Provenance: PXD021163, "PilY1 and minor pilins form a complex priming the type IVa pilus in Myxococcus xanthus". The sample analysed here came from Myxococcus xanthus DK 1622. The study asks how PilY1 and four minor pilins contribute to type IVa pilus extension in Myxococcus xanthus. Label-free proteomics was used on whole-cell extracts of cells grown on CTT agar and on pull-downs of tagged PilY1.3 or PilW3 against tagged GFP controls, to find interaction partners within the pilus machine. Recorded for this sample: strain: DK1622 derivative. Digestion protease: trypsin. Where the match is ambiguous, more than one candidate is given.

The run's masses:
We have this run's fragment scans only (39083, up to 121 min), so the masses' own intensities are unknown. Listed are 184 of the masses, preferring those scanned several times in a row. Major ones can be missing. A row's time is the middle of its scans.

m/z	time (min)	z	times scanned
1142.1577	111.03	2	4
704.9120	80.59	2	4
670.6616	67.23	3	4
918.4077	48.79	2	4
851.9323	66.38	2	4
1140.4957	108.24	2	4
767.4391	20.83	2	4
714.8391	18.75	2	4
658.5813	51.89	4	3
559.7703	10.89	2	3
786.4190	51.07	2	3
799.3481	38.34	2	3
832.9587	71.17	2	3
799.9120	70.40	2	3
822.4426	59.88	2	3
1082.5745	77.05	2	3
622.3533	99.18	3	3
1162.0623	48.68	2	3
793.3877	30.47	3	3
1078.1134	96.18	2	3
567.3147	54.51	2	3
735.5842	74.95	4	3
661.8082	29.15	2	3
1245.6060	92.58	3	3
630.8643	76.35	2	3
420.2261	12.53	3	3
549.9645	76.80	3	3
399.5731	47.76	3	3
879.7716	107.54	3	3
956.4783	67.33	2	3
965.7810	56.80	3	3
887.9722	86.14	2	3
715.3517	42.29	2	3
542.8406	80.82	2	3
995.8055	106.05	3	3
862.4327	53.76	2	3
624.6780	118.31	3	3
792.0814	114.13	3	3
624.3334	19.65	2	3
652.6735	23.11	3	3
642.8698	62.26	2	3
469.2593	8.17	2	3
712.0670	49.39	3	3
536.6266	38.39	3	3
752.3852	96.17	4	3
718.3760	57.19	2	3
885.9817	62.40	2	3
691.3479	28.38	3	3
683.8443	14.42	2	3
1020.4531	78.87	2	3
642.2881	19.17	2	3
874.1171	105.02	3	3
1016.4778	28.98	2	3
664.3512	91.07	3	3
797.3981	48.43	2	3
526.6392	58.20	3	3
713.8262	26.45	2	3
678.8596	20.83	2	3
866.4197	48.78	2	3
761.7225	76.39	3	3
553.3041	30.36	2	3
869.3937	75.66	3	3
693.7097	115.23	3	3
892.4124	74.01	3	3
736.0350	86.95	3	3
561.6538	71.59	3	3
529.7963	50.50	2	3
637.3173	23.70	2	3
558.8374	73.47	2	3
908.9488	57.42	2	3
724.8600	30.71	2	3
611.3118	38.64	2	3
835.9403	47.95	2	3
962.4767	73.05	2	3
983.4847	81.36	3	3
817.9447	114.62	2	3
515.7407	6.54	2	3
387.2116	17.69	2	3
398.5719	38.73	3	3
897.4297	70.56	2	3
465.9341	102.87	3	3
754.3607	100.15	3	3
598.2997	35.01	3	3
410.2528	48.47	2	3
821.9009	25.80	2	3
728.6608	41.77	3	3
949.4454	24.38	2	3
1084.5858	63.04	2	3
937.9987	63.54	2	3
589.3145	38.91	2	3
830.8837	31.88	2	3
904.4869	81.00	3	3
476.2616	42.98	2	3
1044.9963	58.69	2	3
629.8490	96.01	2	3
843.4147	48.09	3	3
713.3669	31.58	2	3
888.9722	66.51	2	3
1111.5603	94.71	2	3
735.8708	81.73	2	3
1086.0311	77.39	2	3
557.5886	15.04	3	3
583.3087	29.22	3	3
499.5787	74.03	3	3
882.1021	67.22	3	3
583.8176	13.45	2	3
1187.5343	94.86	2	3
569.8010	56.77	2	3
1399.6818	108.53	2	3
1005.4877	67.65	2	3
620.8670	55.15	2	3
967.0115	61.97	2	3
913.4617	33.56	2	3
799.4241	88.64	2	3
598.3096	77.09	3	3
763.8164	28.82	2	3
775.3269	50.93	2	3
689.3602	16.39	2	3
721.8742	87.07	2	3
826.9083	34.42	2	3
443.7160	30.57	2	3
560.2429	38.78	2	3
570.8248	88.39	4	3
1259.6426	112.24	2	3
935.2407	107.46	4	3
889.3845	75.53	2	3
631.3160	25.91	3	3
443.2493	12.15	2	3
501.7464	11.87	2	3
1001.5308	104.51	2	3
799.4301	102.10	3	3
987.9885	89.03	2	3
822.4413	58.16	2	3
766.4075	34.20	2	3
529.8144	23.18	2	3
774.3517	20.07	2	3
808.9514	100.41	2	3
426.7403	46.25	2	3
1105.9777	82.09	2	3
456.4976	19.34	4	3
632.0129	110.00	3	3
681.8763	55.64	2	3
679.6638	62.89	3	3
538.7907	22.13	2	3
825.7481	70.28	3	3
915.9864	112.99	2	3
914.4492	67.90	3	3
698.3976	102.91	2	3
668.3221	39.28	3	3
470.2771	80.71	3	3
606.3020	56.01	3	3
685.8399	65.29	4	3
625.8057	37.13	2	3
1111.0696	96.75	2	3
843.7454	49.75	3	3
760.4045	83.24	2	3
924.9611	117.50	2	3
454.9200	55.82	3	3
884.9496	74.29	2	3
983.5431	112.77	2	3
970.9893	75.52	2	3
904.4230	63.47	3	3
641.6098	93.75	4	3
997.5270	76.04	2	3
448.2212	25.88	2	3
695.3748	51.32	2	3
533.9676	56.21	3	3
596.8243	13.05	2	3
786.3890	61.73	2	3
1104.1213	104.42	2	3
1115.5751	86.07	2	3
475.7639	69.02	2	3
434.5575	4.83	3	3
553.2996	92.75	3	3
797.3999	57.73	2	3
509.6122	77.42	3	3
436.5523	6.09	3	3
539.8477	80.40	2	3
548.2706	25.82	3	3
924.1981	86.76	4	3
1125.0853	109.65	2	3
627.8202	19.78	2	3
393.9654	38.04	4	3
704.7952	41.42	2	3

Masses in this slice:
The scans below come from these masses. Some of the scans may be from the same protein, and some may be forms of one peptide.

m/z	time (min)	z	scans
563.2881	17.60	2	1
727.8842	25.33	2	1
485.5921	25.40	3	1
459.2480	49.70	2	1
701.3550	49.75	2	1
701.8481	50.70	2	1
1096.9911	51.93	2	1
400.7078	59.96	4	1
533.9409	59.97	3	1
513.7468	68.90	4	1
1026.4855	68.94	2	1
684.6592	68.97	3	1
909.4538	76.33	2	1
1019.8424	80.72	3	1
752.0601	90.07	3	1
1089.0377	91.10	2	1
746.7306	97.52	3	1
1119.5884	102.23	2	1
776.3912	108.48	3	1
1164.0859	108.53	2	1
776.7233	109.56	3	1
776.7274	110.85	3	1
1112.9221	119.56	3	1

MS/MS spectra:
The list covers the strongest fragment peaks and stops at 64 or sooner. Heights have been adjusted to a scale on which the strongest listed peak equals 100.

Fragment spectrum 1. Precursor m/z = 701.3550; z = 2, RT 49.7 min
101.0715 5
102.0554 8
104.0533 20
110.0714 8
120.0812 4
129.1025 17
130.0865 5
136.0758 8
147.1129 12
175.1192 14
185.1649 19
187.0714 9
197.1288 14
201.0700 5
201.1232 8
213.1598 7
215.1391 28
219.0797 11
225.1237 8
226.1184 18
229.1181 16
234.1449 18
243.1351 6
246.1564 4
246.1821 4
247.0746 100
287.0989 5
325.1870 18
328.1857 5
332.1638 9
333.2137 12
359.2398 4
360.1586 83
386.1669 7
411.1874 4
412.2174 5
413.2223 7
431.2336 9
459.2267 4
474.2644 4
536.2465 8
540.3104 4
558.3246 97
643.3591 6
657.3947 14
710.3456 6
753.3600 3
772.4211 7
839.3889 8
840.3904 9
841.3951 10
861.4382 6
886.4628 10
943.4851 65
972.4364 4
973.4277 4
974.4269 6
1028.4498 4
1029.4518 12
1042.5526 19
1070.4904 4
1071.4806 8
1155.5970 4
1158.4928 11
Ions assigned:
  147.11 y1 +K
  234.14 y2 +S
  333.21 y3 +V
  558.32 y5 +PQ
  657.39 y6 +V
  772.42 y7 +D
  886.46 y8 +N
  943.49 y9 +G
  1042.55 y10 +V
  247.07 b2 +MD
  360.16 b3 +L
  459.23 b4 +V
  129.10 y1-18
  130.09 y1-17
  540.31 y5-18
  219.08 a2
  332.16 a3
  431.23 a4
  185.16 int LV-28
  197.13 int VP
  201.12 int DL-28
  213.16 int LV
  226.12 int PQ
  229.12 int DL
  287.10 int GND
  325.19 int VPQ
  328.19 int DLV
  386.17 int VGND
  412.22 int PQVS
  101.07 immonium Q
  104.05 immonium M
Likeliest peptide: MDLVGNDVPQVSK
Conf.: firm, 99%
Source protein: L-lysine 2,3-aminomutase (MXAN_4699, Q1D3A8)

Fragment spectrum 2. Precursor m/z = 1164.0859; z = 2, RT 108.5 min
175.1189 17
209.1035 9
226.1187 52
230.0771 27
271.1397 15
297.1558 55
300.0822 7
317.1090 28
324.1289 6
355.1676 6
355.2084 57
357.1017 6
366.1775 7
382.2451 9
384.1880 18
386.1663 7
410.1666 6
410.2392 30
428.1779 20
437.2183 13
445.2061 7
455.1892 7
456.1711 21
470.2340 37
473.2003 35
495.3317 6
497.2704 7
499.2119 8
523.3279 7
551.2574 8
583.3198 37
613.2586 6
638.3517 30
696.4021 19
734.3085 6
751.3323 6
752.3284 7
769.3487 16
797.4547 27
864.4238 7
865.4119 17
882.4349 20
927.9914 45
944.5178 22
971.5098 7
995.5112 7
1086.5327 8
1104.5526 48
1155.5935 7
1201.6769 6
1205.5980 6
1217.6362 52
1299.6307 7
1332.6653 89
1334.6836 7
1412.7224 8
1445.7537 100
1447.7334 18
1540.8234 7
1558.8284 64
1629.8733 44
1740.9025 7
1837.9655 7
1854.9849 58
Ions assigned:
  355.21 y3 +HAK
  470.23 y4 +D
  583.32 y5 +L
  696.40 y6 +L
  797.45 y7 +T
  944.52 y8 +F
  1104.55 y9 +C[+57.0215]
  1217.64 y10 +L
  1332.67 y11 +D
  1445.75 y12 +L
  1558.83 y13 +L
  1629.87 y14 +A
  1854.98 y16 +PQ
  927.99 y16^2+
  971.51 y17^2+ +S
  271.14 b3 +GVN
  386.17 b4 +D
  473.20 b5 +S
  769.35 b8 +PQA
  882.43 b9 +L
  995.51 b10 +L
  1086.53 y9-18
  1540.82 y13-18
  1740.90 y15-17
  1837.97 y16-17
  455.19 b5-18
  456.17 b5-17
  751.33 b8-18
  752.33 b8-17
  864.42 b9-18
  865.41 b9-17
  1205.60 b12-18
  445.21 a5
  1155.59 precursor-17^2+
  209.10 int HA
  226.12 int PQ
  230.08 int ND
  297.16 int PQA
  317.11 int NDS
  324.13 int DHA
  366.18 int LDH
  384.19 int SPQA
  410.24 int PQAL
  428.18 int DSPQ
  437.22 int LDHA
  523.33 int PQALL
  638.35 int PQALLD
Likeliest peptide: GVNDSPQALLDLC[+57.0215]FTLLDHAK
Conf.: firm, 99%
Source protein: L-lysine 2,3-aminomutase (MXAN_4699, Q1D3A8)

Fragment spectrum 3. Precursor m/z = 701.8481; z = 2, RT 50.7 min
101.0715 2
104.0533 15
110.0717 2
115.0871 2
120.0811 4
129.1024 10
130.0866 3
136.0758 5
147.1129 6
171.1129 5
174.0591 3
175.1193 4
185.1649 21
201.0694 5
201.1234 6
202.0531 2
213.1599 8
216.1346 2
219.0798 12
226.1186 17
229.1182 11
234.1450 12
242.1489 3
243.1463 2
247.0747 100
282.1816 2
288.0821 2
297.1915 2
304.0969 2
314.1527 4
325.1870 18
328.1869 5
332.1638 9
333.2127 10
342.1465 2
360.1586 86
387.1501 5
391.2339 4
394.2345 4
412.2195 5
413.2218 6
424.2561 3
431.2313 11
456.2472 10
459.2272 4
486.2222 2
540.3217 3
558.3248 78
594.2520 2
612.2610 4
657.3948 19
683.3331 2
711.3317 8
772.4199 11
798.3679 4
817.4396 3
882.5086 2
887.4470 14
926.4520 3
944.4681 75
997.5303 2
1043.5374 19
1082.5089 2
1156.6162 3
Against scan 1, this peptide measures about 0.99 Da heavier. The peaks in common include scan 1's b3, b4, y1, y2, y3, y5, y6 and y7. Shifted by that mass: scan 1's y8 to 887.45, y9 to 944.47, y10 to 1043.54.
Ions assigned:
  147.11 y1 +K
  234.15 y2 +S
  333.21 y3 +V
  558.32 y5 +PQ
  657.39 y6 +V
  772.42 y7 +D
  887.45 y8 +N[+0.9840]
  944.47 y9 +G
  1043.54 y10 +V
  1156.62 y11 +L
  247.07 b2 +MD
  360.16 b3 +L
  459.23 b4 +V
  129.10 y1-18
  130.09 y1-17
  216.13 y2-18
  926.45 y9-18
  342.15 b3-18
  219.08 a2
  332.16 a3
  431.23 a4
  185.16 int LV-28
  201.12 int DL-28
  213.16 int LV
  226.12 int PQ
  229.12 int DL
  288.08 int GN[+0.9840]D
  325.19 int VPQ
  328.19 int DLV
  387.15 int VGN[+0.9840]D
  412.22 int PQVS
  424.26 int VPQV
  101.07 immonium Q
  104.05 immonium M
Likeliest peptide: MDLVGN[+0.9840]DVPQVSK
Conf.: firm, 99%
Source protein: L-lysine 2,3-aminomutase (MXAN_4699, Q1D3A8)

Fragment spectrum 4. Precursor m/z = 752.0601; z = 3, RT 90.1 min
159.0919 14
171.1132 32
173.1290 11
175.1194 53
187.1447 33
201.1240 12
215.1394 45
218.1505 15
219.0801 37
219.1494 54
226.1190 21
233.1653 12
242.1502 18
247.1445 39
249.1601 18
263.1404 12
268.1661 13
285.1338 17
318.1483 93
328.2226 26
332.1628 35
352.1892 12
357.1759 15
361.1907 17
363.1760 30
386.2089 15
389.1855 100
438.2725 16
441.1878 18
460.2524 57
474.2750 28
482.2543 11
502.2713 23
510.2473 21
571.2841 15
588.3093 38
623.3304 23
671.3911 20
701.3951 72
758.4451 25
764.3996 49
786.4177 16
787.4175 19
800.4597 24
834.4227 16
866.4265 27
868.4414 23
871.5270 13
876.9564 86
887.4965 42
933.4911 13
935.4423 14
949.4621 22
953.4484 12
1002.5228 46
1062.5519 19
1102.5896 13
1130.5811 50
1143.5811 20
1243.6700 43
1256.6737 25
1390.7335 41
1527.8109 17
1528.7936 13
Ions assigned:
  175.12 y1 +R
  460.25 y4 +GLD
  588.31 y5 +Q
  701.40 y6 +L
  800.46 y7 +V
  887.50 y8 +S
  1002.52 y9 +D
  1130.58 y10 +Q
  1243.67 y11 +L
  1390.73 y12 +F
  764.40 y13^2+ +H
  876.96 y15^2+ +PQ
  933.49 y16^2+ +I
  171.11 b2 +GL
  318.15 b3 +M[+15.9949]
  389.19 b4 +A
  502.27 b5 +I
  571.28 y5-17
  868.44 y15-17^2+
  438.27 b5-64
  361.19 a4
  474.28 a5
  219.08 int M[+15.9949]A
  226.12 int PQ
  242.15 int LQ
  285.13 int HF
  332.16 int LM[+15.9949]A
  357.18 int LQD
  363.18 int PQH
  510.25 int PQHF
  623.33 int PQHFL
Likeliest peptide: GLM[+15.9949]AIPQHFLQDSVLQGLDR
Conf.: firm, 99%
Source protein: L-lysine 2,3-aminomutase (MXAN_4699, Q1D3A8)

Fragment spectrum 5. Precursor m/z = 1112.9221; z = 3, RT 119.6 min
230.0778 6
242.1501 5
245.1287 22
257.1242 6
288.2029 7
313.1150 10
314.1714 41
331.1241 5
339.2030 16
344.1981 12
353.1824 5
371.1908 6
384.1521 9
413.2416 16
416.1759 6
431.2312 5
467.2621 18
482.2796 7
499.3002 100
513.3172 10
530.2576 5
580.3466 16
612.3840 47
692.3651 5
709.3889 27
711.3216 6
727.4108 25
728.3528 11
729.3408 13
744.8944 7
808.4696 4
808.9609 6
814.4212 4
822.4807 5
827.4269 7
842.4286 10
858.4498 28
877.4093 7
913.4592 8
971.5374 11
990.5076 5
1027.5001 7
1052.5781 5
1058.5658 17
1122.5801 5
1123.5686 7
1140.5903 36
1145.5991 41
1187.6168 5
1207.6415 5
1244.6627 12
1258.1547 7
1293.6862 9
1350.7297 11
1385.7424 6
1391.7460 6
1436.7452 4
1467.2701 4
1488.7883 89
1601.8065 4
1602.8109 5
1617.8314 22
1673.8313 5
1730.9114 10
Ions assigned:
  288.20 y2 +IR
  499.30 y4 +PN
  612.38 y5 +I
  727.41 y6 +D
  858.45 y7 +M
  971.54 y8 +L
  1058.57 y9 +S
  1145.60 y10 +S
  1244.66 y11 +V
  1391.75 y12 +F
  1488.79 y13 +P
  744.89 y13^2+
  1617.83 y14 +E
  1730.91 y15 +L
  314.17 b3 +DVV
  413.24 b4 +V
  729.34 b8
  842.43 b9 +I
  913.46 b10 +A
  1027.50 b11 +N
  1140.59 b12 +L
  1350.73 b14 +PI
  1122.58 b12-18
  1123.57 b12-17
  230.08 int GGD
  242.15 int IQ
  245.13 int PF
  257.12 int QQ
  339.20 int PIQ
  344.20 int PFV
  353.18 int QLE-18
  371.19 int QLE
  431.23 int PFVS
  467.26 int PIQQ
  580.35 int PIQQL
  709.39 int PIQQLE
Likeliest peptide: DVVVSGGDIANLPIQQLEPFVSSLMDIPNIR
Conf.: firm, 99%
Source protein: L-lysine 2,3-aminomutase (MXAN_4699, Q1D3A8)

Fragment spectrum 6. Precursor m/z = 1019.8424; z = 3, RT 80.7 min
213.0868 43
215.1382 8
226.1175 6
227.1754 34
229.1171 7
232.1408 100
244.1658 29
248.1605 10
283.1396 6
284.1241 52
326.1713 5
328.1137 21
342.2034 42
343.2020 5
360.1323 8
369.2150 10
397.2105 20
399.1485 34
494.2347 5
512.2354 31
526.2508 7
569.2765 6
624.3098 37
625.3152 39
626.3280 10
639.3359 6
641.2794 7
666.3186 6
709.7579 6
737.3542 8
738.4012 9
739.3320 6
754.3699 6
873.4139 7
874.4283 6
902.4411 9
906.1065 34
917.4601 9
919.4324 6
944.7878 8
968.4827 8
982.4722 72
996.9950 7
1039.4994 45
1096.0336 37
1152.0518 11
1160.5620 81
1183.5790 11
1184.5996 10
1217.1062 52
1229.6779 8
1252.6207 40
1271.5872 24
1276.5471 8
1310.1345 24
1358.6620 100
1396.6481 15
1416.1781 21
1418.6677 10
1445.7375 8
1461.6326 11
Ions assigned:
  232.14 y2 +GR
  494.23 y4 +FD
  283.14 y5^2+ +A
  666.32 y6 +T
  737.35 y7 +A
  874.43 y8 +H
  1271.59 y11 +AYY
  982.47 y17^2+
  1039.50 y18^2+ +N
  1096.03 y19^2+ +L
  1160.56 y20^2+ +E
  1217.11 y21^2+ +I
  1252.62 y22^2+ +A
  1310.13 y23^2+ +D
  1358.66 y24^2+ +P
  906.11 y24^3+
  1416.18 y25^2+ +D
  227.18 b2 +LL
  342.20 b3 +D
  625.32 b6 +PDA
  738.40 b7 +I
  1152.05 y20-17^2+
  213.09 int DP
  229.12 int LD
  284.12 int PDA
  326.17 int LDP
  328.11 int DPD
  397.21 int PDAI
  399.15 int DPDA
  526.25 int PDAIE
  639.34 int PDAIEL
Likeliest peptide: LLDPDAIELNPNLRPDAYYHATAFDGR
Conf.: firm, 99%
Source protein: Uncharacterized protein (MXAN_5391, Q1D1D5)

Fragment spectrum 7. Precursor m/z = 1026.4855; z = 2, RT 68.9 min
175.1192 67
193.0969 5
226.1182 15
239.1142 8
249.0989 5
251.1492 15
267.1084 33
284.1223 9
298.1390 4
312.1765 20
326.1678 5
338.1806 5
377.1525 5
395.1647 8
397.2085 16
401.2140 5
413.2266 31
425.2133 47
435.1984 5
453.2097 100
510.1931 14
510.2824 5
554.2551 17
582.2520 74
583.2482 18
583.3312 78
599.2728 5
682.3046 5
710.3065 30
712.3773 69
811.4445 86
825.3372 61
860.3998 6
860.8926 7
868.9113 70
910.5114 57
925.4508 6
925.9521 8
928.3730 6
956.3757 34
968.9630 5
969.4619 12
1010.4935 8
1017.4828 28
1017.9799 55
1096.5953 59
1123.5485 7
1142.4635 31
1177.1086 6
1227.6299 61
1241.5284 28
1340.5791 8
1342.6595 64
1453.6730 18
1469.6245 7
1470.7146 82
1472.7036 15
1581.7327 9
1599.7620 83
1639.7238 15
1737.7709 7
Ions assigned:
  175.12 y1 +R
  312.18 y2 +H
  413.23 y3 +T
  583.33 y5 +GL
  712.38 y6 +E
  811.44 y7 +V
  910.51 y8 +V
  1096.60 y9 +W
  1227.63 y10 +M
  1342.66 y11 +D
  1470.71 y12 +Q
  1599.76 y13 +E
  868.91 y14^2+ +H
  925.45 y15^2+ +L
  968.96 y16^2+ +S
  453.21 b4
  582.25 b5 +E
  710.31 b6 +Q
  825.34 b7 +D
  956.38 b8 +M
  1142.46 b9 +W
  1241.53 b10 +V
  1340.58 b11 +V
  1469.62 b12 +E
  1639.72 b14 +GL
  1453.67 y12-17
  1581.73 y13-18
  860.40 y14-17^2+
  298.14 b3-18
  435.20 b4-18
  425.21 a4
  554.26 a5
  1017.48 precursor-18^2+
  1017.98 precursor-17^2+
  239.11 int TH
  249.10 int HE-18
  251.15 int LH
  267.11 int HE
  338.18 int SLH
  395.16 int HEQ
  510.19 int HEQD
  925.95 y15^2+ iso1
Likeliest peptide: DSLHEQDMWVVEGLTHR
Conf.: firm, 99%
Source protein: L-lysine 2,3-aminomutase (MXAN_4699, Q1D3A8)

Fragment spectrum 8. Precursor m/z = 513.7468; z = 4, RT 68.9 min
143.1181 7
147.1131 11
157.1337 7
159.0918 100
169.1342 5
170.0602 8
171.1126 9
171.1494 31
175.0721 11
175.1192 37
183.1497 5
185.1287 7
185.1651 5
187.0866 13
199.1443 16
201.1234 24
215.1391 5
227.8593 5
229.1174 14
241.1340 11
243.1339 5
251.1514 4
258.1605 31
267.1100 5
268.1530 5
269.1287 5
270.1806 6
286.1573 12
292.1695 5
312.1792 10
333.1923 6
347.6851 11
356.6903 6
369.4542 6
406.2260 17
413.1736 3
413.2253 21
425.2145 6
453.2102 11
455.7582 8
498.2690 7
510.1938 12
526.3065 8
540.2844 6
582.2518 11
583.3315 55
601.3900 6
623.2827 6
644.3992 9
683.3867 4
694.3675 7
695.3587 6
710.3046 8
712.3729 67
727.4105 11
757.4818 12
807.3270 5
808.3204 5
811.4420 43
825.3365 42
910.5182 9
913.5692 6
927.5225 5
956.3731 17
Same neutral mass as scan 7, in a different charge state and at about the same time. Recurring here: that scan's b8, y1, y2, y3, y5, y6, y7 and y8.
Ions assigned:
  175.12 y1 +R
  312.18 y2 +H
  413.23 y3 +T
  526.31 y4 +L
  583.33 y5 +G
  292.17 y5^2+
  712.37 y6 +E
  356.69 y6^2+
  811.44 y7 +V
  406.23 y7^2+
  910.52 y8 +V
  455.76 y8^2+
  453.21 b4
  582.25 b5 +E
  710.30 b6 +Q
  825.34 b7 +D
  413.17 b7^2+
  956.37 b8 +M
  694.37 y6-18
  347.69 y6-18^2+
  540.28 y9-17^2+
  807.33 b7-18
  175.07 a2
  425.21 a4
  171.15 int VV-28
  199.14 int VV
  201.12 int SL
  215.14 int LT
  229.12 int VE
  251.15 int LH
  258.16 int WV-28
  267.11 int HE
  286.16 int WV
  510.19 int HEQD
  159.09 immonium W
Likeliest peptide: DSLHEQDMWVVEGLTHR
Conf.: firm, 99%
Source protein: L-lysine 2,3-aminomutase (MXAN_4699, Q1D3A8)
Another precursor seems to contribute: LGVLEVVVAK/2 at m/z 513.83, with y1 147.11, b2 171.11, b3 270.18, y6 644.40, y7 757.48, y9 913.57

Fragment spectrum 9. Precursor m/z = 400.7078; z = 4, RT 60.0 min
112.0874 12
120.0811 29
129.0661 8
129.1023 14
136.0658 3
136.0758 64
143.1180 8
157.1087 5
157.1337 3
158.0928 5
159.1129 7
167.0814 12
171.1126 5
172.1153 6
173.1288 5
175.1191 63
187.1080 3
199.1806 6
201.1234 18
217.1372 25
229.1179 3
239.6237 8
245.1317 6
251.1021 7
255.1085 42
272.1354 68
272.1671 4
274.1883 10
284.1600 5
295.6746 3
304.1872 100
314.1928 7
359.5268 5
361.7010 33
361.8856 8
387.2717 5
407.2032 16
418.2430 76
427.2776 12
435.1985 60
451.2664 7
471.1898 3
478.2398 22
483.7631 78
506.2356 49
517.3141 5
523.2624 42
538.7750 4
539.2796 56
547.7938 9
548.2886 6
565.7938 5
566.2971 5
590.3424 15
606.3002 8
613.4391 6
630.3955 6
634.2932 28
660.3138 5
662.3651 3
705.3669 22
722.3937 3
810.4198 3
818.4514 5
Ions assigned:
  175.12 y1 +R
  304.19 y4^2+ +YLR
  722.39 y5 +D
  361.70 y5^2+
  418.24 y6^2+ +L
  483.76 y7^2+ +M
  547.79 y8^2+ +Q
  272.14 b2 +DR
  435.20 b3 +Y
  506.24 b4 +A
  634.29 b5 +Q
  157.11 y1-18
  158.09 y1-17
  314.19 y2-17
  427.28 y3-17
  590.34 y4-17
  295.67 y4-17^2+
  705.37 y5-17
  818.45 y6-17
  539.28 y8-17^2+
  255.11 b2-17
  407.20 a3
  478.24 a4
  606.30 a5
  201.12 int LD-28
  217.14 int ML-28
  229.12 int LD
  245.13 int ML
  112.09 immonium R-17
  136.08 immonium Y
Likeliest peptide: DRYAQMLDYLRR
Conf.: firm, 99%
Source protein: L-lysine 2,3-aminomutase (MXAN_4699, Q1D3A8)

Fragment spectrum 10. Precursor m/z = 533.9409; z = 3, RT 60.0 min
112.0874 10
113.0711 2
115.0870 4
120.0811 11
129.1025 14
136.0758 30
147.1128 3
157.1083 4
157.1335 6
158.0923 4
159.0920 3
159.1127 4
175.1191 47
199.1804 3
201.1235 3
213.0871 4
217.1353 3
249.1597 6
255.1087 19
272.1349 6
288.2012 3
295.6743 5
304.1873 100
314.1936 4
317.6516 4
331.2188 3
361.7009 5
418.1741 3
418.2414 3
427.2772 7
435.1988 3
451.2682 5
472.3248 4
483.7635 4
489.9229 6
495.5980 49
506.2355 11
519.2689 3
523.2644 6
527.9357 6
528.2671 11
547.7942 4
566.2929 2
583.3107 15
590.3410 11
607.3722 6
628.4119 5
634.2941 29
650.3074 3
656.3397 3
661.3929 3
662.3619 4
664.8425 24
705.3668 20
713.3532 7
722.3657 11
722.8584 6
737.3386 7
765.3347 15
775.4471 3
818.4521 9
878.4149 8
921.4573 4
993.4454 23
Same neutral mass as scan 9, at another charge and at about the same time. Recurring here: that scan's b4, b5, y1, y4^2+, y5^2+, y6^2+, y7^2+ and y8^2+.
Ions assigned:
  175.12 y1 +R
  331.22 y2 +R
  607.37 y4 +YL
  304.19 y4^2+
  361.70 y5^2+ +D
  418.24 y6^2+ +L
  483.76 y7^2+ +M
  547.79 y8^2+ +Q
  583.31 y9^2+ +A
  664.84 y10^2+ +Y
  495.60 y11^3+ +R
  272.13 b2 +DR
  435.20 b3 +Y
  506.24 b4 +A
  634.29 b5 +Q
  317.65 b5^2+
  765.33 b6 +M
  878.41 b7 +L
  993.45 b8 +D
  713.35 b11^2+ +YLR
  157.11 y1-18
  158.09 y1-17
  314.19 y2-17
  427.28 y3-17
  590.34 y4-17
  295.67 y4-17^2+
  705.37 y5-17
  818.45 y6-17
  255.11 b2-17
  418.17 b3-17
  737.34 a6
  527.94 precursor-18^3+
  528.27 precursor-17^3+
  519.27 int RYAQ
  112.09 immonium R-17
  136.08 immonium Y
Likeliest peptide: DRYAQMLDYLRR
Conf.: firm, 99%
Source protein: L-lysine 2,3-aminomutase (MXAN_4699, Q1D3A8)

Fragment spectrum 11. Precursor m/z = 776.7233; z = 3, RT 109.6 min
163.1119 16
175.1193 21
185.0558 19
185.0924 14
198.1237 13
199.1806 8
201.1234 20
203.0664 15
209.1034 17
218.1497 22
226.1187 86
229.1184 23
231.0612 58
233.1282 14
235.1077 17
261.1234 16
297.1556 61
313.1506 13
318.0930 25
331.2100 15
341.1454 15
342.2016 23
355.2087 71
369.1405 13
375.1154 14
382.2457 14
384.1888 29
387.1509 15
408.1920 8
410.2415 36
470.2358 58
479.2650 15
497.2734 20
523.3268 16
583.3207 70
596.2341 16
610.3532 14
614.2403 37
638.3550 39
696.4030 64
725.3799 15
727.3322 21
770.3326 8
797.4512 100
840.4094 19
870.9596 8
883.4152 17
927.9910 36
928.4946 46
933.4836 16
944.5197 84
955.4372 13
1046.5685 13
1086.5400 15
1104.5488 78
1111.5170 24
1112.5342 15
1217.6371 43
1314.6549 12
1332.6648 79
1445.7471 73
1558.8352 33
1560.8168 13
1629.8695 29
Compared with scan 2, this peptide measures about 0.99 Da heavier. The peaks in common include scan 2's y8, y9, y10, y11, y12, y13, y14 and y16^2+. Shifted by that mass: scan 2's b4 to 387.15, b8 to 770.33, b9 to 883.42.
Ions assigned:
  218.15 y2 +AK
  355.21 y3 +H
  470.24 y4 +D
  583.32 y5 +L
  696.40 y6 +L
  797.45 y7 +T
  944.52 y8 +F
  1104.55 y9 +C[+57.0215]
  1217.64 y10 +L
  1332.66 y11 +D
  1445.75 y12 +L
  1558.84 y13 +L
  1629.87 y14 +A
  927.99 y16^2+ +PQ
  1086.54 y19^2+ +N[+0.9840]DS
  387.15 b4
  770.33 b8
  883.42 b9 +L
  1111.52 b11 +LD
  201.12 y2-17
  1314.65 y11-18
  870.96 y15-17^2+
  369.14 b4-18
  185.06 int DS-18
  185.09 int SP
  198.12 int PQ-28
  203.07 int DS
  209.10 int HA
  226.12 int PQ
  229.12 int LD
  231.06 int N[+0.9840]D
  297.16 int PQA
  313.15 int SPQ
  318.09 int N[+0.9840]DS
  342.20 int LLD
  384.19 int SPQA
  410.24 int PQAL
  523.33 int PQALL
  638.36 int PQALLD
  928.49 y16^2+ iso1
Likeliest peptide: GVN[+0.9840]DSPQALLDLC[+57.0215]FTLLDHAK
Conf.: good, 95%
Source protein: L-lysine 2,3-aminomutase (MXAN_4699, Q1D3A8)

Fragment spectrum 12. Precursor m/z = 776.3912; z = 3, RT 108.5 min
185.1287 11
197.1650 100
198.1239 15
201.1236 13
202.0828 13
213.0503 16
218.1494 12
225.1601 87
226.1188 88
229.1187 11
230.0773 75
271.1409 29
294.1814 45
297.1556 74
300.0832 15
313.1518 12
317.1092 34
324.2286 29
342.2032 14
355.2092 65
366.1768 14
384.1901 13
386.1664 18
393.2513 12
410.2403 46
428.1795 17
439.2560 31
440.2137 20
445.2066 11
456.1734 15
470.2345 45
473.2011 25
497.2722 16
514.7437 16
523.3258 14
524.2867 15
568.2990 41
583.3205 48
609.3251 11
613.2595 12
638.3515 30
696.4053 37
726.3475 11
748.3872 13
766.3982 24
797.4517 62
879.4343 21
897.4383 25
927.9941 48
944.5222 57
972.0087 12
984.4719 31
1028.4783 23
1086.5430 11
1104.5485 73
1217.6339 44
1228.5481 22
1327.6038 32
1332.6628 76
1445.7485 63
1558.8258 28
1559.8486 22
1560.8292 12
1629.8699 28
The same neutral mass as scan 2, at another charge and at about the same time. Shared peaks include that scan's y8, y9, y10, y11, y12, y13, y14 and y16^2+.
Ions assigned:
  218.15 y2 +AK
  355.21 y3 +H
  470.23 y4 +D
  583.32 y5 +L
  696.41 y6 +L
  797.45 y7 +T
  944.52 y8 +F
  1104.55 y9 +C[+57.0215]
  1217.63 y10 +L
  609.33 y10^2+
  1332.66 y11 +D
  1445.75 y12 +L
  1558.83 y13 +L
  1629.87 y14 +A
  927.99 y16^2+ +PQ
  271.14 b3 +GVN
  386.17 b4 +D
  473.20 b5 +S
  201.12 y2-17
  1086.54 y9-18
  456.17 b5-17
  445.21 a5
  185.13 int AL
  198.12 int PQ-28
  202.08 int ND-28
  226.12 int PQ
  229.12 int LD
  230.08 int ND
  297.16 int PQA
  313.15 int SPQ
  317.11 int NDS
  342.20 int LLD
  366.18 int LDH
  384.19 int SPQA
  410.24 int PQAL
  428.18 int DSPQ
  523.33 int PQALL
  638.35 int PQALLD
Likeliest peptide: GVNDSPQALLDLC[+57.0215]FTLLDHAK
Conf.: good, 90%
Source protein: L-lysine 2,3-aminomutase (MXAN_4699, Q1D3A8)

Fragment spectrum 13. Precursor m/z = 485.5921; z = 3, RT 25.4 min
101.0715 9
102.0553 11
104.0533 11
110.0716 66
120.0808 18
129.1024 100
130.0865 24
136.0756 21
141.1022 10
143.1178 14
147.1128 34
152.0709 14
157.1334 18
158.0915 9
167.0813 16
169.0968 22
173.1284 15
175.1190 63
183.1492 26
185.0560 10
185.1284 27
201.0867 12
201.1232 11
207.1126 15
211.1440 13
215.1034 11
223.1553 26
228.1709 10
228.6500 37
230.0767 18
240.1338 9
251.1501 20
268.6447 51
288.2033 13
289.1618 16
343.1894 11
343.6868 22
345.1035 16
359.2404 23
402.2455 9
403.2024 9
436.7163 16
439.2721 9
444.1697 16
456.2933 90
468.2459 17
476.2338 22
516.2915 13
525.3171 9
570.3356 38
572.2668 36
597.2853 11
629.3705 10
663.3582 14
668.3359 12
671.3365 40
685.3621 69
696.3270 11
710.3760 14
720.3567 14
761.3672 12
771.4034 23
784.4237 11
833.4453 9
Ions assigned:
  175.12 y1 +R
  288.20 y2 +I
  359.24 y3 +A
  456.29 y4 +P
  228.65 y4^2+
  570.34 y5 +N
  685.36 y6 +D
  343.19 y6^2+
  228.17 b2 +VK
  572.27 b5 +NDD
  671.34 b6 +V
  158.09 y1-17
  668.34 y6-17
  211.14 b2-17
  345.10 int NDD
  444.17 int NDDV
Likeliest peptide: VKNDDVVDNPAIR
Conf.: firm, 99%
Source protein: Uncharacterized protein (MXAN_5391, Q1D1D5)

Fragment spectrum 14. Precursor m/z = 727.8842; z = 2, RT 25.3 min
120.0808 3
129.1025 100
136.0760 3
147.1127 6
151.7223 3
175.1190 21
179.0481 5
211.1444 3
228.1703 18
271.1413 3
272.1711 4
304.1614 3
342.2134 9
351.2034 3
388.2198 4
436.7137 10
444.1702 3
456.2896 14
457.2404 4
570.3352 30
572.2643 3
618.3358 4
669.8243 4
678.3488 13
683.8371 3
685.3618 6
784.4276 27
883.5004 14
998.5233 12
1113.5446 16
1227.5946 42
The same neutral mass as scan 13, in a different charge state and at about the same time. Recurring here: scan 13's b2, b5, y1, y4, y5 and y6.
Ions assigned:
  175.12 y1 +R
  456.29 y4 +PAI
  570.34 y5 +N
  685.36 y6 +D
  784.43 y7 +V
  883.50 y8 +V
  998.52 y9 +D
  1113.54 y10 +D
  1227.59 y11 +N
  678.35 y12^2+ +K
  228.17 b2 +VK
  342.21 b3 +N
  457.24 b4 +D
  572.26 b5 +D
  211.14 b2-17
  444.17 int NDDV
Likeliest peptide: VKNDDVVDNPAIR
Conf.: firm, 99%
Source protein: Uncharacterized protein (MXAN_5391, Q1D1D5)

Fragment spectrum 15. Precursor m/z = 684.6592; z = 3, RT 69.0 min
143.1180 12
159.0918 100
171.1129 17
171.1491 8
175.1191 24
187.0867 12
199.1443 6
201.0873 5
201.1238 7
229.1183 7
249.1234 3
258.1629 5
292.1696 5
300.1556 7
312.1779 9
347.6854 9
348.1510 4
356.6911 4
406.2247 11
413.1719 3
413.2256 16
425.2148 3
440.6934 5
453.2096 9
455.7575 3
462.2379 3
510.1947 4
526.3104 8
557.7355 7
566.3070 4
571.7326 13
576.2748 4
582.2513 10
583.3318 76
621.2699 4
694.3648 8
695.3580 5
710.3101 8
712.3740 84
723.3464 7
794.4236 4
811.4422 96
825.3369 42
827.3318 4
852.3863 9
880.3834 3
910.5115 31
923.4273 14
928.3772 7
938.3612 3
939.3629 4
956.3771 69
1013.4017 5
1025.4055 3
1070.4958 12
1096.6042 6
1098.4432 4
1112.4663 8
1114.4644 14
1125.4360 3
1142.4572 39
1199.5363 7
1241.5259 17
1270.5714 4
The same neutral mass as scan 7, at another charge and at about the same time. Shared peaks include that scan's b10, y1, y2, y3, y5, y6, y7 and y8.
Ions assigned:
  175.12 y1 +R
  312.18 y2 +H
  413.23 y3 +T
  526.31 y4 +L
  583.33 y5 +G
  292.17 y5^2+
  712.37 y6 +E
  356.69 y6^2+
  811.44 y7 +V
  406.22 y7^2+
  910.51 y8 +V
  455.76 y8^2+
  453.21 b4
  582.25 b5 +E
  710.31 b6 +Q
  825.34 b7 +D
  413.17 b7^2+
  956.38 b8 +M
  1142.46 b9 +W
  571.73 b9^2+
  1241.53 b10 +V
  621.27 b10^2+
  566.31 y5-17
  694.36 y6-18
  347.69 y6-18^2+
  938.36 b8-18
  1125.44 b9-17
  425.21 a4
  928.38 a8
  1114.46 a9
  171.15 int VV-28
  199.14 int VV
  201.12 int SL
  229.12 int VE
  510.19 int HEQD
  159.09 immonium W
  939.36 b8-18 iso1
Likeliest peptide: DSLHEQDMWVVEGLTHR
Conf.: firm, 99%
Source protein: L-lysine 2,3-aminomutase (MXAN_4699, Q1D3A8)
Another precursor seems to contribute: VAEFAEFNWEK/2 at m/z 685.33, with b2 171.11, b3 300.16, y3 462.24, y4 576.27, y5 723.35, y6 852.39, y7 923.43, y8 1070.50, y9 1199.54, y10 1270.57

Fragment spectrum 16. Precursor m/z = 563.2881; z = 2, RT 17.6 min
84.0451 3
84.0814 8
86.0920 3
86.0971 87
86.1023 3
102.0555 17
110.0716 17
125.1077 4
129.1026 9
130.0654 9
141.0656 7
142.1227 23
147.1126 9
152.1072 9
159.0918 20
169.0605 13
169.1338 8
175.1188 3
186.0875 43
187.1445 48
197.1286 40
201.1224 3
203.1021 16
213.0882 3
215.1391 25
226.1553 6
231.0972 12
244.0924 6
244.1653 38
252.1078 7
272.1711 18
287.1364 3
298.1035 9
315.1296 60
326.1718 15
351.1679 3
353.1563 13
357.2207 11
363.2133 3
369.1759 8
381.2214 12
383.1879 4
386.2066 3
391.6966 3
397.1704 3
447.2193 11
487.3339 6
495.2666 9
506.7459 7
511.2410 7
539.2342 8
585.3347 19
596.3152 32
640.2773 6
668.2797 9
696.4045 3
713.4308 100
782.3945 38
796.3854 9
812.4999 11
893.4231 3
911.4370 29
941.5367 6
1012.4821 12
Ions assigned:
  147.11 y1 +K
  244.17 y2 +P
  381.22 y3 +H
  495.27 y4 +N
  596.32 y5 +T
  782.39 y6 +W
  391.70 y6^2+
  911.44 y7 +E
  1012.48 y8 +T
  506.75 y8^2+
  215.14 b2 +LT
  129.10 y1-18
  226.16 y2-18
  363.21 y3-18
  383.19 y6-17^2+
  893.42 y7-18
  447.22 y7-18^2+
  197.13 b2-18
  326.17 b3-18
  187.14 a2
  203.10 int TE-28
  213.09 int TE-18
  231.10 int TE
  252.11 int NH
  353.16 int TNH
  539.23 int WTNH
  84.05 immonium E-18
  84.08 immonium K-17
  86.10 immonium L/I
  102.06 immonium E
  110.07 immonium H
  159.09 immonium W
Likeliest peptide: LTEWTNHPK
Conf.: firm, 99%
Source protein: L-lysine 2,3-aminomutase (MXAN_4699, Q1D3A8)
Another precursor seems to contribute: ANEVPEAIRK/2 at m/z 563.81, with b2 186.09, b3 315.13, y4 487.33, y6 713.43, y7 812.50, y8 941.54

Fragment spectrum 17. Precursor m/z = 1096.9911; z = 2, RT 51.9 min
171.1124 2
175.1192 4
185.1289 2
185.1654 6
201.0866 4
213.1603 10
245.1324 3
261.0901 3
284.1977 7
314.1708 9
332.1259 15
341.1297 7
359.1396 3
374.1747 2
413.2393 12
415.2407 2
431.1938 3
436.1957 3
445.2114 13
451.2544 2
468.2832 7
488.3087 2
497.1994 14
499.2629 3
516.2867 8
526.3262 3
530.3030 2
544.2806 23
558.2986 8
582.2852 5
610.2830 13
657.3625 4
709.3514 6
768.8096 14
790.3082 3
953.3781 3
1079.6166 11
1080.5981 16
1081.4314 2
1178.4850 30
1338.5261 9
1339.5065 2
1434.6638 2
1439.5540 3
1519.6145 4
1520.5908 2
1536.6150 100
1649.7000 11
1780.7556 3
Ions assigned:
  175.12 y1 +R
  436.20 y3 +C[+57.0215]T
  790.31 y6 +C[+57.0215]GH
  953.38 y7 +Y
  1081.43 y8 +Q
  1178.49 y9 +P
  1338.53 y10 +C[+57.0215]
  1439.55 y11 +T
  1536.62 y12 +P
  768.81 y12^2+
  1649.70 y13 +L
  1780.76 y14 +M
  213.16 b2 +VL
  284.20 b3 +A
  413.24 b4 +E
  544.28 b5 +M
  657.36 b6 +L
  185.17 a2
  516.29 a5
  185.13 int LA
  201.09 int AE
  245.13 int ML
  261.09 int EM
  314.17 int LAE
  332.13 int AEM
  341.13 int PTC[+57.0215]-18
  359.14 int PTC[+57.0215]
  374.17 int EML
  445.21 int LAEM
Likeliest peptide: VLAEMLPTC[+57.0215]PQYC[+57.0215]GHC[+57.0215]TR
Conf.: firm, 99%
Source protein: L-lysine 2,3-aminomutase (MXAN_4699, Q1D3A8)

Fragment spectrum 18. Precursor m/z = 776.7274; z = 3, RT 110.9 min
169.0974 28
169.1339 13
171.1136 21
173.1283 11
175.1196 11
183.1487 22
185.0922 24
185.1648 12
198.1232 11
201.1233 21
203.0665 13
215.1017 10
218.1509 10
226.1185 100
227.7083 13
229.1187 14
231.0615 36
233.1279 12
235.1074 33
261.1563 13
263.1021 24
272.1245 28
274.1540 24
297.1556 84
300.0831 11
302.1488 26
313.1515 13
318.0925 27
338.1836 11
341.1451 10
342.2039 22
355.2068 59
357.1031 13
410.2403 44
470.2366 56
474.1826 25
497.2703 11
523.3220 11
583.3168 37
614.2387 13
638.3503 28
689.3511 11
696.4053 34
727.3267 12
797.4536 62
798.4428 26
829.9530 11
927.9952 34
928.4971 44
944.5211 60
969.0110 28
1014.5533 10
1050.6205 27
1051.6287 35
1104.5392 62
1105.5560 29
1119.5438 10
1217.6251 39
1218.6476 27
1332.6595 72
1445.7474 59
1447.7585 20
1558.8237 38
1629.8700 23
The same precursor as scan 11. Recurring here: scan 11's y8, y9, y10, y11, y12, y13, y14 and y16^2+.
Ions assigned:
  218.15 y2 +AK
  355.21 y3 +H
  470.24 y4 +D
  583.32 y5 +L
  696.41 y6 +L
  797.45 y7 +T
  944.52 y8 +F
  1104.54 y9 +C[+57.0215]
  1217.63 y10 +L
  1332.66 y11 +D
  1445.75 y12 +L
  1558.82 y13 +L
  1629.87 y14 +A
  928.00 y16^2+ +PQ
  272.12 b3 +GVN[+0.9840]
  474.18 b5 +DS
  201.12 y2-17
  338.18 y3-17
  185.09 int SP
  198.12 int PQ-28
  203.07 int DS
  215.10 int VN[+0.9840]
  226.12 int PQ
  229.12 int LD
  231.06 int N[+0.9840]D
  297.16 int PQA
  300.08 int N[+0.9840]DS-18
  313.15 int SPQ
  318.09 int N[+0.9840]DS
  342.20 int LLD
  410.24 int PQAL
  523.32 int PQALL
  638.35 int PQALLD
  928.50 y16^2+ iso1
Likeliest peptide: GVN[+0.9840]DSPQALLDLC[+57.0215]FTLLDHAK
Conf.: good, 85%
Other possibilities: GVNDSPQALLDLC[+57.0215]FTLLDHAK as its M+1 isotope [speculative, 5%]
The extra dalton could be deamidation or an isotope peak.
Source protein: L-lysine 2,3-aminomutase (MXAN_4699, Q1D3A8)

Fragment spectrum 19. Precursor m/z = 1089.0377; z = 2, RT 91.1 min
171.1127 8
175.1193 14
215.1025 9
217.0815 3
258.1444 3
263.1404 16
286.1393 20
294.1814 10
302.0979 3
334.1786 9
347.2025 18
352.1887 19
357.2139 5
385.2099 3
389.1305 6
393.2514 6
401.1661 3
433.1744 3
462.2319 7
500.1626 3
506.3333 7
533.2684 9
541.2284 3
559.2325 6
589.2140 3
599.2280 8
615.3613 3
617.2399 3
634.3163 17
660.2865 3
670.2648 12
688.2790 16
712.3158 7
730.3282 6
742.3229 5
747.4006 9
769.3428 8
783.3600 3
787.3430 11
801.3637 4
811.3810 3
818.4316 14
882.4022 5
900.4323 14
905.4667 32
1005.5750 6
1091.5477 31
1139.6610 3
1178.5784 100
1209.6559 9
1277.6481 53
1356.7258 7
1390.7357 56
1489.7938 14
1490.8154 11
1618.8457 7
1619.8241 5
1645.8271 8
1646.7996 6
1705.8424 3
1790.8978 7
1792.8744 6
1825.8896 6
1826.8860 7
Ions assigned:
  175.12 y1 +R
  347.20 y3 +TA
  462.23 y4 +D
  533.27 y5 +A
  634.32 y6 +T
  747.40 y7 +L
  818.43 y8 +A
  905.47 y9 +S
  1091.55 y10 +W
  1178.58 y11 +S
  1277.65 y12 +V
  1390.74 y13 +L
  1489.79 y14 +V
  1618.85 y15 +E
  1790.90 y17 +GD
  171.11 b2 +VA
  258.14 b3 +S
  559.23 b6 +EGD
  688.28 b7 +E
  787.34 b8 +V
  900.43 b9 +L
  541.23 b6-18
  670.26 b7-18
  769.34 b8-18
  660.29 a7
  217.08 int SE
  302.10 int EGD
  357.21 int ALTA
  389.13 int SEGD
  401.17 int GDEV
Likeliest peptide: VASEGDEVLVSWSALTADTAR
Conf.: firm, 99%
Source protein: Uncharacterized protein (MXAN_5391, Q1D1D5)

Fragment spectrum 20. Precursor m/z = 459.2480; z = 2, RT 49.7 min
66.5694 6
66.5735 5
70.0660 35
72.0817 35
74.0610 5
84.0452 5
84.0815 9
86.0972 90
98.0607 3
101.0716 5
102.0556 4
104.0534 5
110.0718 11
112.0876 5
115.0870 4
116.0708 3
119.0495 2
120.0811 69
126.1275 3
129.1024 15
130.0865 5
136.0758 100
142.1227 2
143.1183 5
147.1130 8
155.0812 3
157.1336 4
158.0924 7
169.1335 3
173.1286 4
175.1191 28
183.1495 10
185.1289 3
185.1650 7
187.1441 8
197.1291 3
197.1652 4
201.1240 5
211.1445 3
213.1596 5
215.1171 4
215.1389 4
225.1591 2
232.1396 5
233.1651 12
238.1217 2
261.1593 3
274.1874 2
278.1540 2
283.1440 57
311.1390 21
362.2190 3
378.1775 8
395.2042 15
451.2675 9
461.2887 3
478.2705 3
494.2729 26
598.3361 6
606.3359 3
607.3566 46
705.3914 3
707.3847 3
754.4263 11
Ions assigned:
  175.12 y1 +R
  232.14 y2 +G
  395.20 y3 +Y
  494.27 y4 +V
  607.36 y5 +I
  754.43 y6 +F
  311.14 b2 +YF
  158.09 y1-17
  215.12 y2-17
  378.18 y3-17
  283.14 a2
  185.17 int IV-28
  213.16 int IV
  233.17 int FI-28
  261.16 int FI
  72.08 immonium V
  86.10 immonium L/I
  112.09 immonium R-17
  120.08 immonium F
  136.08 immonium Y
Likeliest peptide: YFIVYGR
Conf.: firm, 99%
Source protein: Uncharacterized protein (MXAN_5391, Q1D1D5)

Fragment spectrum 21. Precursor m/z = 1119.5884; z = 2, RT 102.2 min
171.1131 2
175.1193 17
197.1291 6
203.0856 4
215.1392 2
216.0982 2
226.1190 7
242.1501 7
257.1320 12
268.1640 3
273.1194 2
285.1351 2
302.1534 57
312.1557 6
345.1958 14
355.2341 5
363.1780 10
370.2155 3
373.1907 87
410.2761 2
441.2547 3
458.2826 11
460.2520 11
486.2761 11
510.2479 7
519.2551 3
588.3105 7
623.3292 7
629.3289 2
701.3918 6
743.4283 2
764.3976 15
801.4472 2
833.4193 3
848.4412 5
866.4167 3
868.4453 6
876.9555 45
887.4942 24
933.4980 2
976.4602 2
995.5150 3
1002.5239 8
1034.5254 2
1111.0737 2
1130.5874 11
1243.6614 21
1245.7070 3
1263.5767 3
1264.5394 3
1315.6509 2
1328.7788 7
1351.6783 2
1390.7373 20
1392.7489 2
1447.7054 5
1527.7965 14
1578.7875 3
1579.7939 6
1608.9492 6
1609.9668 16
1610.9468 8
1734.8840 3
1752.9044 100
Relative to scan 4, this peptide measures about 16.00 Da lighter. Shared peaks include scan 4's y8, y9, y10, y11, y12, y13^2+, y15^2+ and y16^2+. Moved by the same mass: scan 4's b3 to 302.15, b4 to 373.19, b5 to 486.28.
Ions assigned:
  175.12 y1 +R
  460.25 y4 +GLD
  588.31 y5 +Q
  701.39 y6 +L
  887.49 y8 +SV
  1002.52 y9 +D
  1130.59 y10 +Q
  1243.66 y11 +L
  1390.74 y12 +F
  1527.80 y13 +H
  764.40 y13^2+
  1752.90 y15 +PQ
  876.96 y15^2+
  933.50 y16^2+ +I
  171.11 b2 +GL
  302.15 b3 +M
  373.19 b4 +A
  486.28 b5 +I
  848.44 b8 +PQH
  995.52 b9 +F
  1351.68 b12 +LQD
  273.12 y2-17
  1734.88 y15-18
  868.45 y15-17^2+
  345.20 a4
  458.28 a5
  1111.07 precursor-17^2+
  203.09 int MA
  226.12 int PQ
  242.15 int LQ
  285.14 int HF
  363.18 int PQH
  510.25 int PQHF
  623.33 int PQHFL
Likeliest peptide: GLMAIPQHFLQDSVLQGLDR
Conf.: firm, 99%
Source protein: L-lysine 2,3-aminomutase (MXAN_4699, Q1D3A8)

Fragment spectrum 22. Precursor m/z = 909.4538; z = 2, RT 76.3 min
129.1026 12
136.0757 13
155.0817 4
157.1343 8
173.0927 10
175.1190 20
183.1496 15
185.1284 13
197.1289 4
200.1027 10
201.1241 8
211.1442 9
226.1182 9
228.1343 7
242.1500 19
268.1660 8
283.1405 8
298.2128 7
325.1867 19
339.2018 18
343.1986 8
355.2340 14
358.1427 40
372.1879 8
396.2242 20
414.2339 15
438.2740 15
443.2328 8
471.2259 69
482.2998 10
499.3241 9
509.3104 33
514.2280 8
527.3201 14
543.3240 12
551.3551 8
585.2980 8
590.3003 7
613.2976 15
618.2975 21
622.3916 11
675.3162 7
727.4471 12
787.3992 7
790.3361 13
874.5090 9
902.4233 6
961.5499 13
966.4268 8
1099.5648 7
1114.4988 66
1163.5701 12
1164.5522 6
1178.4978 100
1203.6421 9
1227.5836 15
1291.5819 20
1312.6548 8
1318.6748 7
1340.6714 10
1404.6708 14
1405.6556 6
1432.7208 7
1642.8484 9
Ions assigned:
  175.12 y1 +R
  966.43 y8
  1178.50 y10 +PD
  1291.58 y11 +L
  1404.67 y12 +L
  173.09 b2 +AT
  343.20 b4 +LG
  414.23 b5 +A
  527.32 b6 +L
  787.40 y7-64
  902.42 y8-64
  1114.50 y10-64
  1227.58 y11-64
  1340.67 y12-64
  155.08 b2-18
  268.17 b3-18
  325.19 b4-18
  396.22 b5-18
  509.31 b6-18
  622.39 b7-18
  499.32 a6
  242.15 int LGA
  298.21 int ALL
  355.23 int LGAL
Likeliest peptide: ATLGALLPDDLAESM[+15.9949]ER
Conf.: good, 90%
Source protein: L-lysine 2,3-aminomutase (MXAN_4699, Q1D3A8)

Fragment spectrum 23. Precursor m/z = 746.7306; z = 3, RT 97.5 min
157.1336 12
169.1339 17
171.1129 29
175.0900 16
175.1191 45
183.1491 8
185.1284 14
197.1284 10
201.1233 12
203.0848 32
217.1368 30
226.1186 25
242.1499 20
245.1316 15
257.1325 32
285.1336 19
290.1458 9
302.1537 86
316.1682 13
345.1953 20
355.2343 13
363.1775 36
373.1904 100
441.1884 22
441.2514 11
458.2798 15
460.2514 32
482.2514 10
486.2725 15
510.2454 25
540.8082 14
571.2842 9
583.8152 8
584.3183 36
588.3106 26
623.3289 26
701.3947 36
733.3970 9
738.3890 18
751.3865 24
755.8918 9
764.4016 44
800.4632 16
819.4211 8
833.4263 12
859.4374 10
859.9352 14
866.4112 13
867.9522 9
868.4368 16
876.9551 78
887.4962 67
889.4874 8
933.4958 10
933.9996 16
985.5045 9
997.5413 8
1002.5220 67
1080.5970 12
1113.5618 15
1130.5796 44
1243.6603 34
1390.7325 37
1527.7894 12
Same neutral mass as scan 21, in a different charge state, but 5 min earlier. The peaks in common include scan 21's y9, y10, y11, y12, y13, y13^2+, y15^2+ and y16^2+.
Ions assigned:
  175.12 y1 +R
  290.15 y2 +D
  460.25 y4 +GL
  588.31 y5 +Q
  701.39 y6 +L
  800.46 y7 +V
  887.50 y8 +S
  1002.52 y9 +D
  1130.58 y10 +Q
  1243.66 y11 +L
  1390.73 y12 +F
  1527.79 y13 +H
  764.40 y13^2+
  876.96 y15^2+ +PQ
  933.50 y16^2+ +I
  171.11 b2 +GL
  302.15 b3 +M
  373.19 b4 +A
  486.27 b5 +I
  571.28 y5-17
  1113.56 y10-17
  755.89 y13-17^2+
  819.42 y14-18^2+
  867.95 y15-18^2+
  868.44 y15-17^2+
  345.20 a4
  458.28 a5
  157.13 int AI-28
  175.09 int MA-28
  185.13 int AI
  203.08 int MA
  217.14 int LM-28
  226.12 int PQ
  242.15 int LQ
  245.13 int LM
  285.13 int HF
  316.17 int LMA
  363.18 int PQH
  510.25 int PQHF
  623.33 int PQHFL
  751.39 int PQHFLQ
  934.00 y16^2+ iso1
Likeliest peptide: GLMAIPQHFLQDSVLQGLDR
Conf.: firm, 99%
Source protein: L-lysine 2,3-aminomutase (MXAN_4699, Q1D3A8)

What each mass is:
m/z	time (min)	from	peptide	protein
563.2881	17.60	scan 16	LTEWTNHPK	L-lysine 2,3-aminomutase (Q1D3A8)
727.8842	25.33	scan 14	VKNDDVVDNPAIR	Uncharacterized protein (Q1D1D5)
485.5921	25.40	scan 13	VKNDDVVDNPAIR	Uncharacterized protein (Q1D1D5)
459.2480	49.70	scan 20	YFIVYGR	Uncharacterized protein (Q1D1D5)
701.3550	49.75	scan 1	MDLVGNDVPQVSK	L-lysine 2,3-aminomutase (Q1D3A8)
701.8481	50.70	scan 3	MDLVGN[+0.9840]DVPQVSK	L-lysine 2,3-aminomutase (Q1D3A8)
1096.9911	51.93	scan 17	VLAEMLPTC[+57.0215]PQYC[+57.0215]GHC[+57.0215]TR	L-lysine 2,3-aminomutase (Q1D3A8)
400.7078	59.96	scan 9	DRYAQMLDYLRR	L-lysine 2,3-aminomutase (Q1D3A8)
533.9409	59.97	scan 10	DRYAQMLDYLRR	L-lysine 2,3-aminomutase (Q1D3A8)
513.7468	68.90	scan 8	DSLHEQDMWVVEGLTHR	L-lysine 2,3-aminomutase (Q1D3A8)
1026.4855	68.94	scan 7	DSLHEQDMWVVEGLTHR	L-lysine 2,3-aminomutase (Q1D3A8)
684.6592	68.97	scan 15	DSLHEQDMWVVEGLTHR	L-lysine 2,3-aminomutase (Q1D3A8)
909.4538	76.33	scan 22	ATLGALLPDDLAESM[+15.9949]ER	L-lysine 2,3-aminomutase (Q1D3A8)
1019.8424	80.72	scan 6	LLDPDAIELNPNLRPDAYYHATAFDGR	Uncharacterized protein (Q1D1D5)
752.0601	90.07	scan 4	GLM[+15.9949]AIPQHFLQDSVLQGLDR	L-lysine 2,3-aminomutase (Q1D3A8)
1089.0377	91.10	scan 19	VASEGDEVLVSWSALTADTAR	Uncharacterized protein (Q1D1D5)
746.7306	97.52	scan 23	GLMAIPQHFLQDSVLQGLDR	L-lysine 2,3-aminomutase (Q1D3A8)
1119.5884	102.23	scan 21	GLMAIPQHFLQDSVLQGLDR	L-lysine 2,3-aminomutase (Q1D3A8)
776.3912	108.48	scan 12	GVNDSPQALLDLC[+57.0215]FTLLDHAK	L-lysine 2,3-aminomutase (Q1D3A8)
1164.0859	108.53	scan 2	GVNDSPQALLDLC[+57.0215]FTLLDHAK	L-lysine 2,3-aminomutase (Q1D3A8)
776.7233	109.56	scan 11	GVN[+0.9840]DSPQALLDLC[+57.0215]FTLLDHAK	L-lysine 2,3-aminomutase (Q1D3A8)
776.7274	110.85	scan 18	GVN[+0.9840]DSPQALLDLC[+57.0215]FTLLDHAK	L-lysine 2,3-aminomutase (Q1D3A8)
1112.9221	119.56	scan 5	DVVVSGGDIANLPIQQLEPFVSSLMDIPNIR	L-lysine 2,3-aminomutase (Q1D3A8)

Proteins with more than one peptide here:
- Scans 1, 2, 3, 4, 5, 7, 8, 9, 10, 11, 12, 15, 16, 17, 18, 21, 22 and 23: 9 peptides of L-lysine 2,3-aminomutase (MXAN_4699, Q1D3A8). These scans cover residues 65-81, 123-131, 135-151, 156-186, 195-206, 212-242, 250-269 and 321-341 of its 456 residues.
- Scans 6, 13, 14, 19 and 20: 4 peptides of Uncharacterized protein (MXAN_5391, Q1D1D5). These scans cover residues 99-125, 329-349, 390-396 and 413-425 of its 437 residues.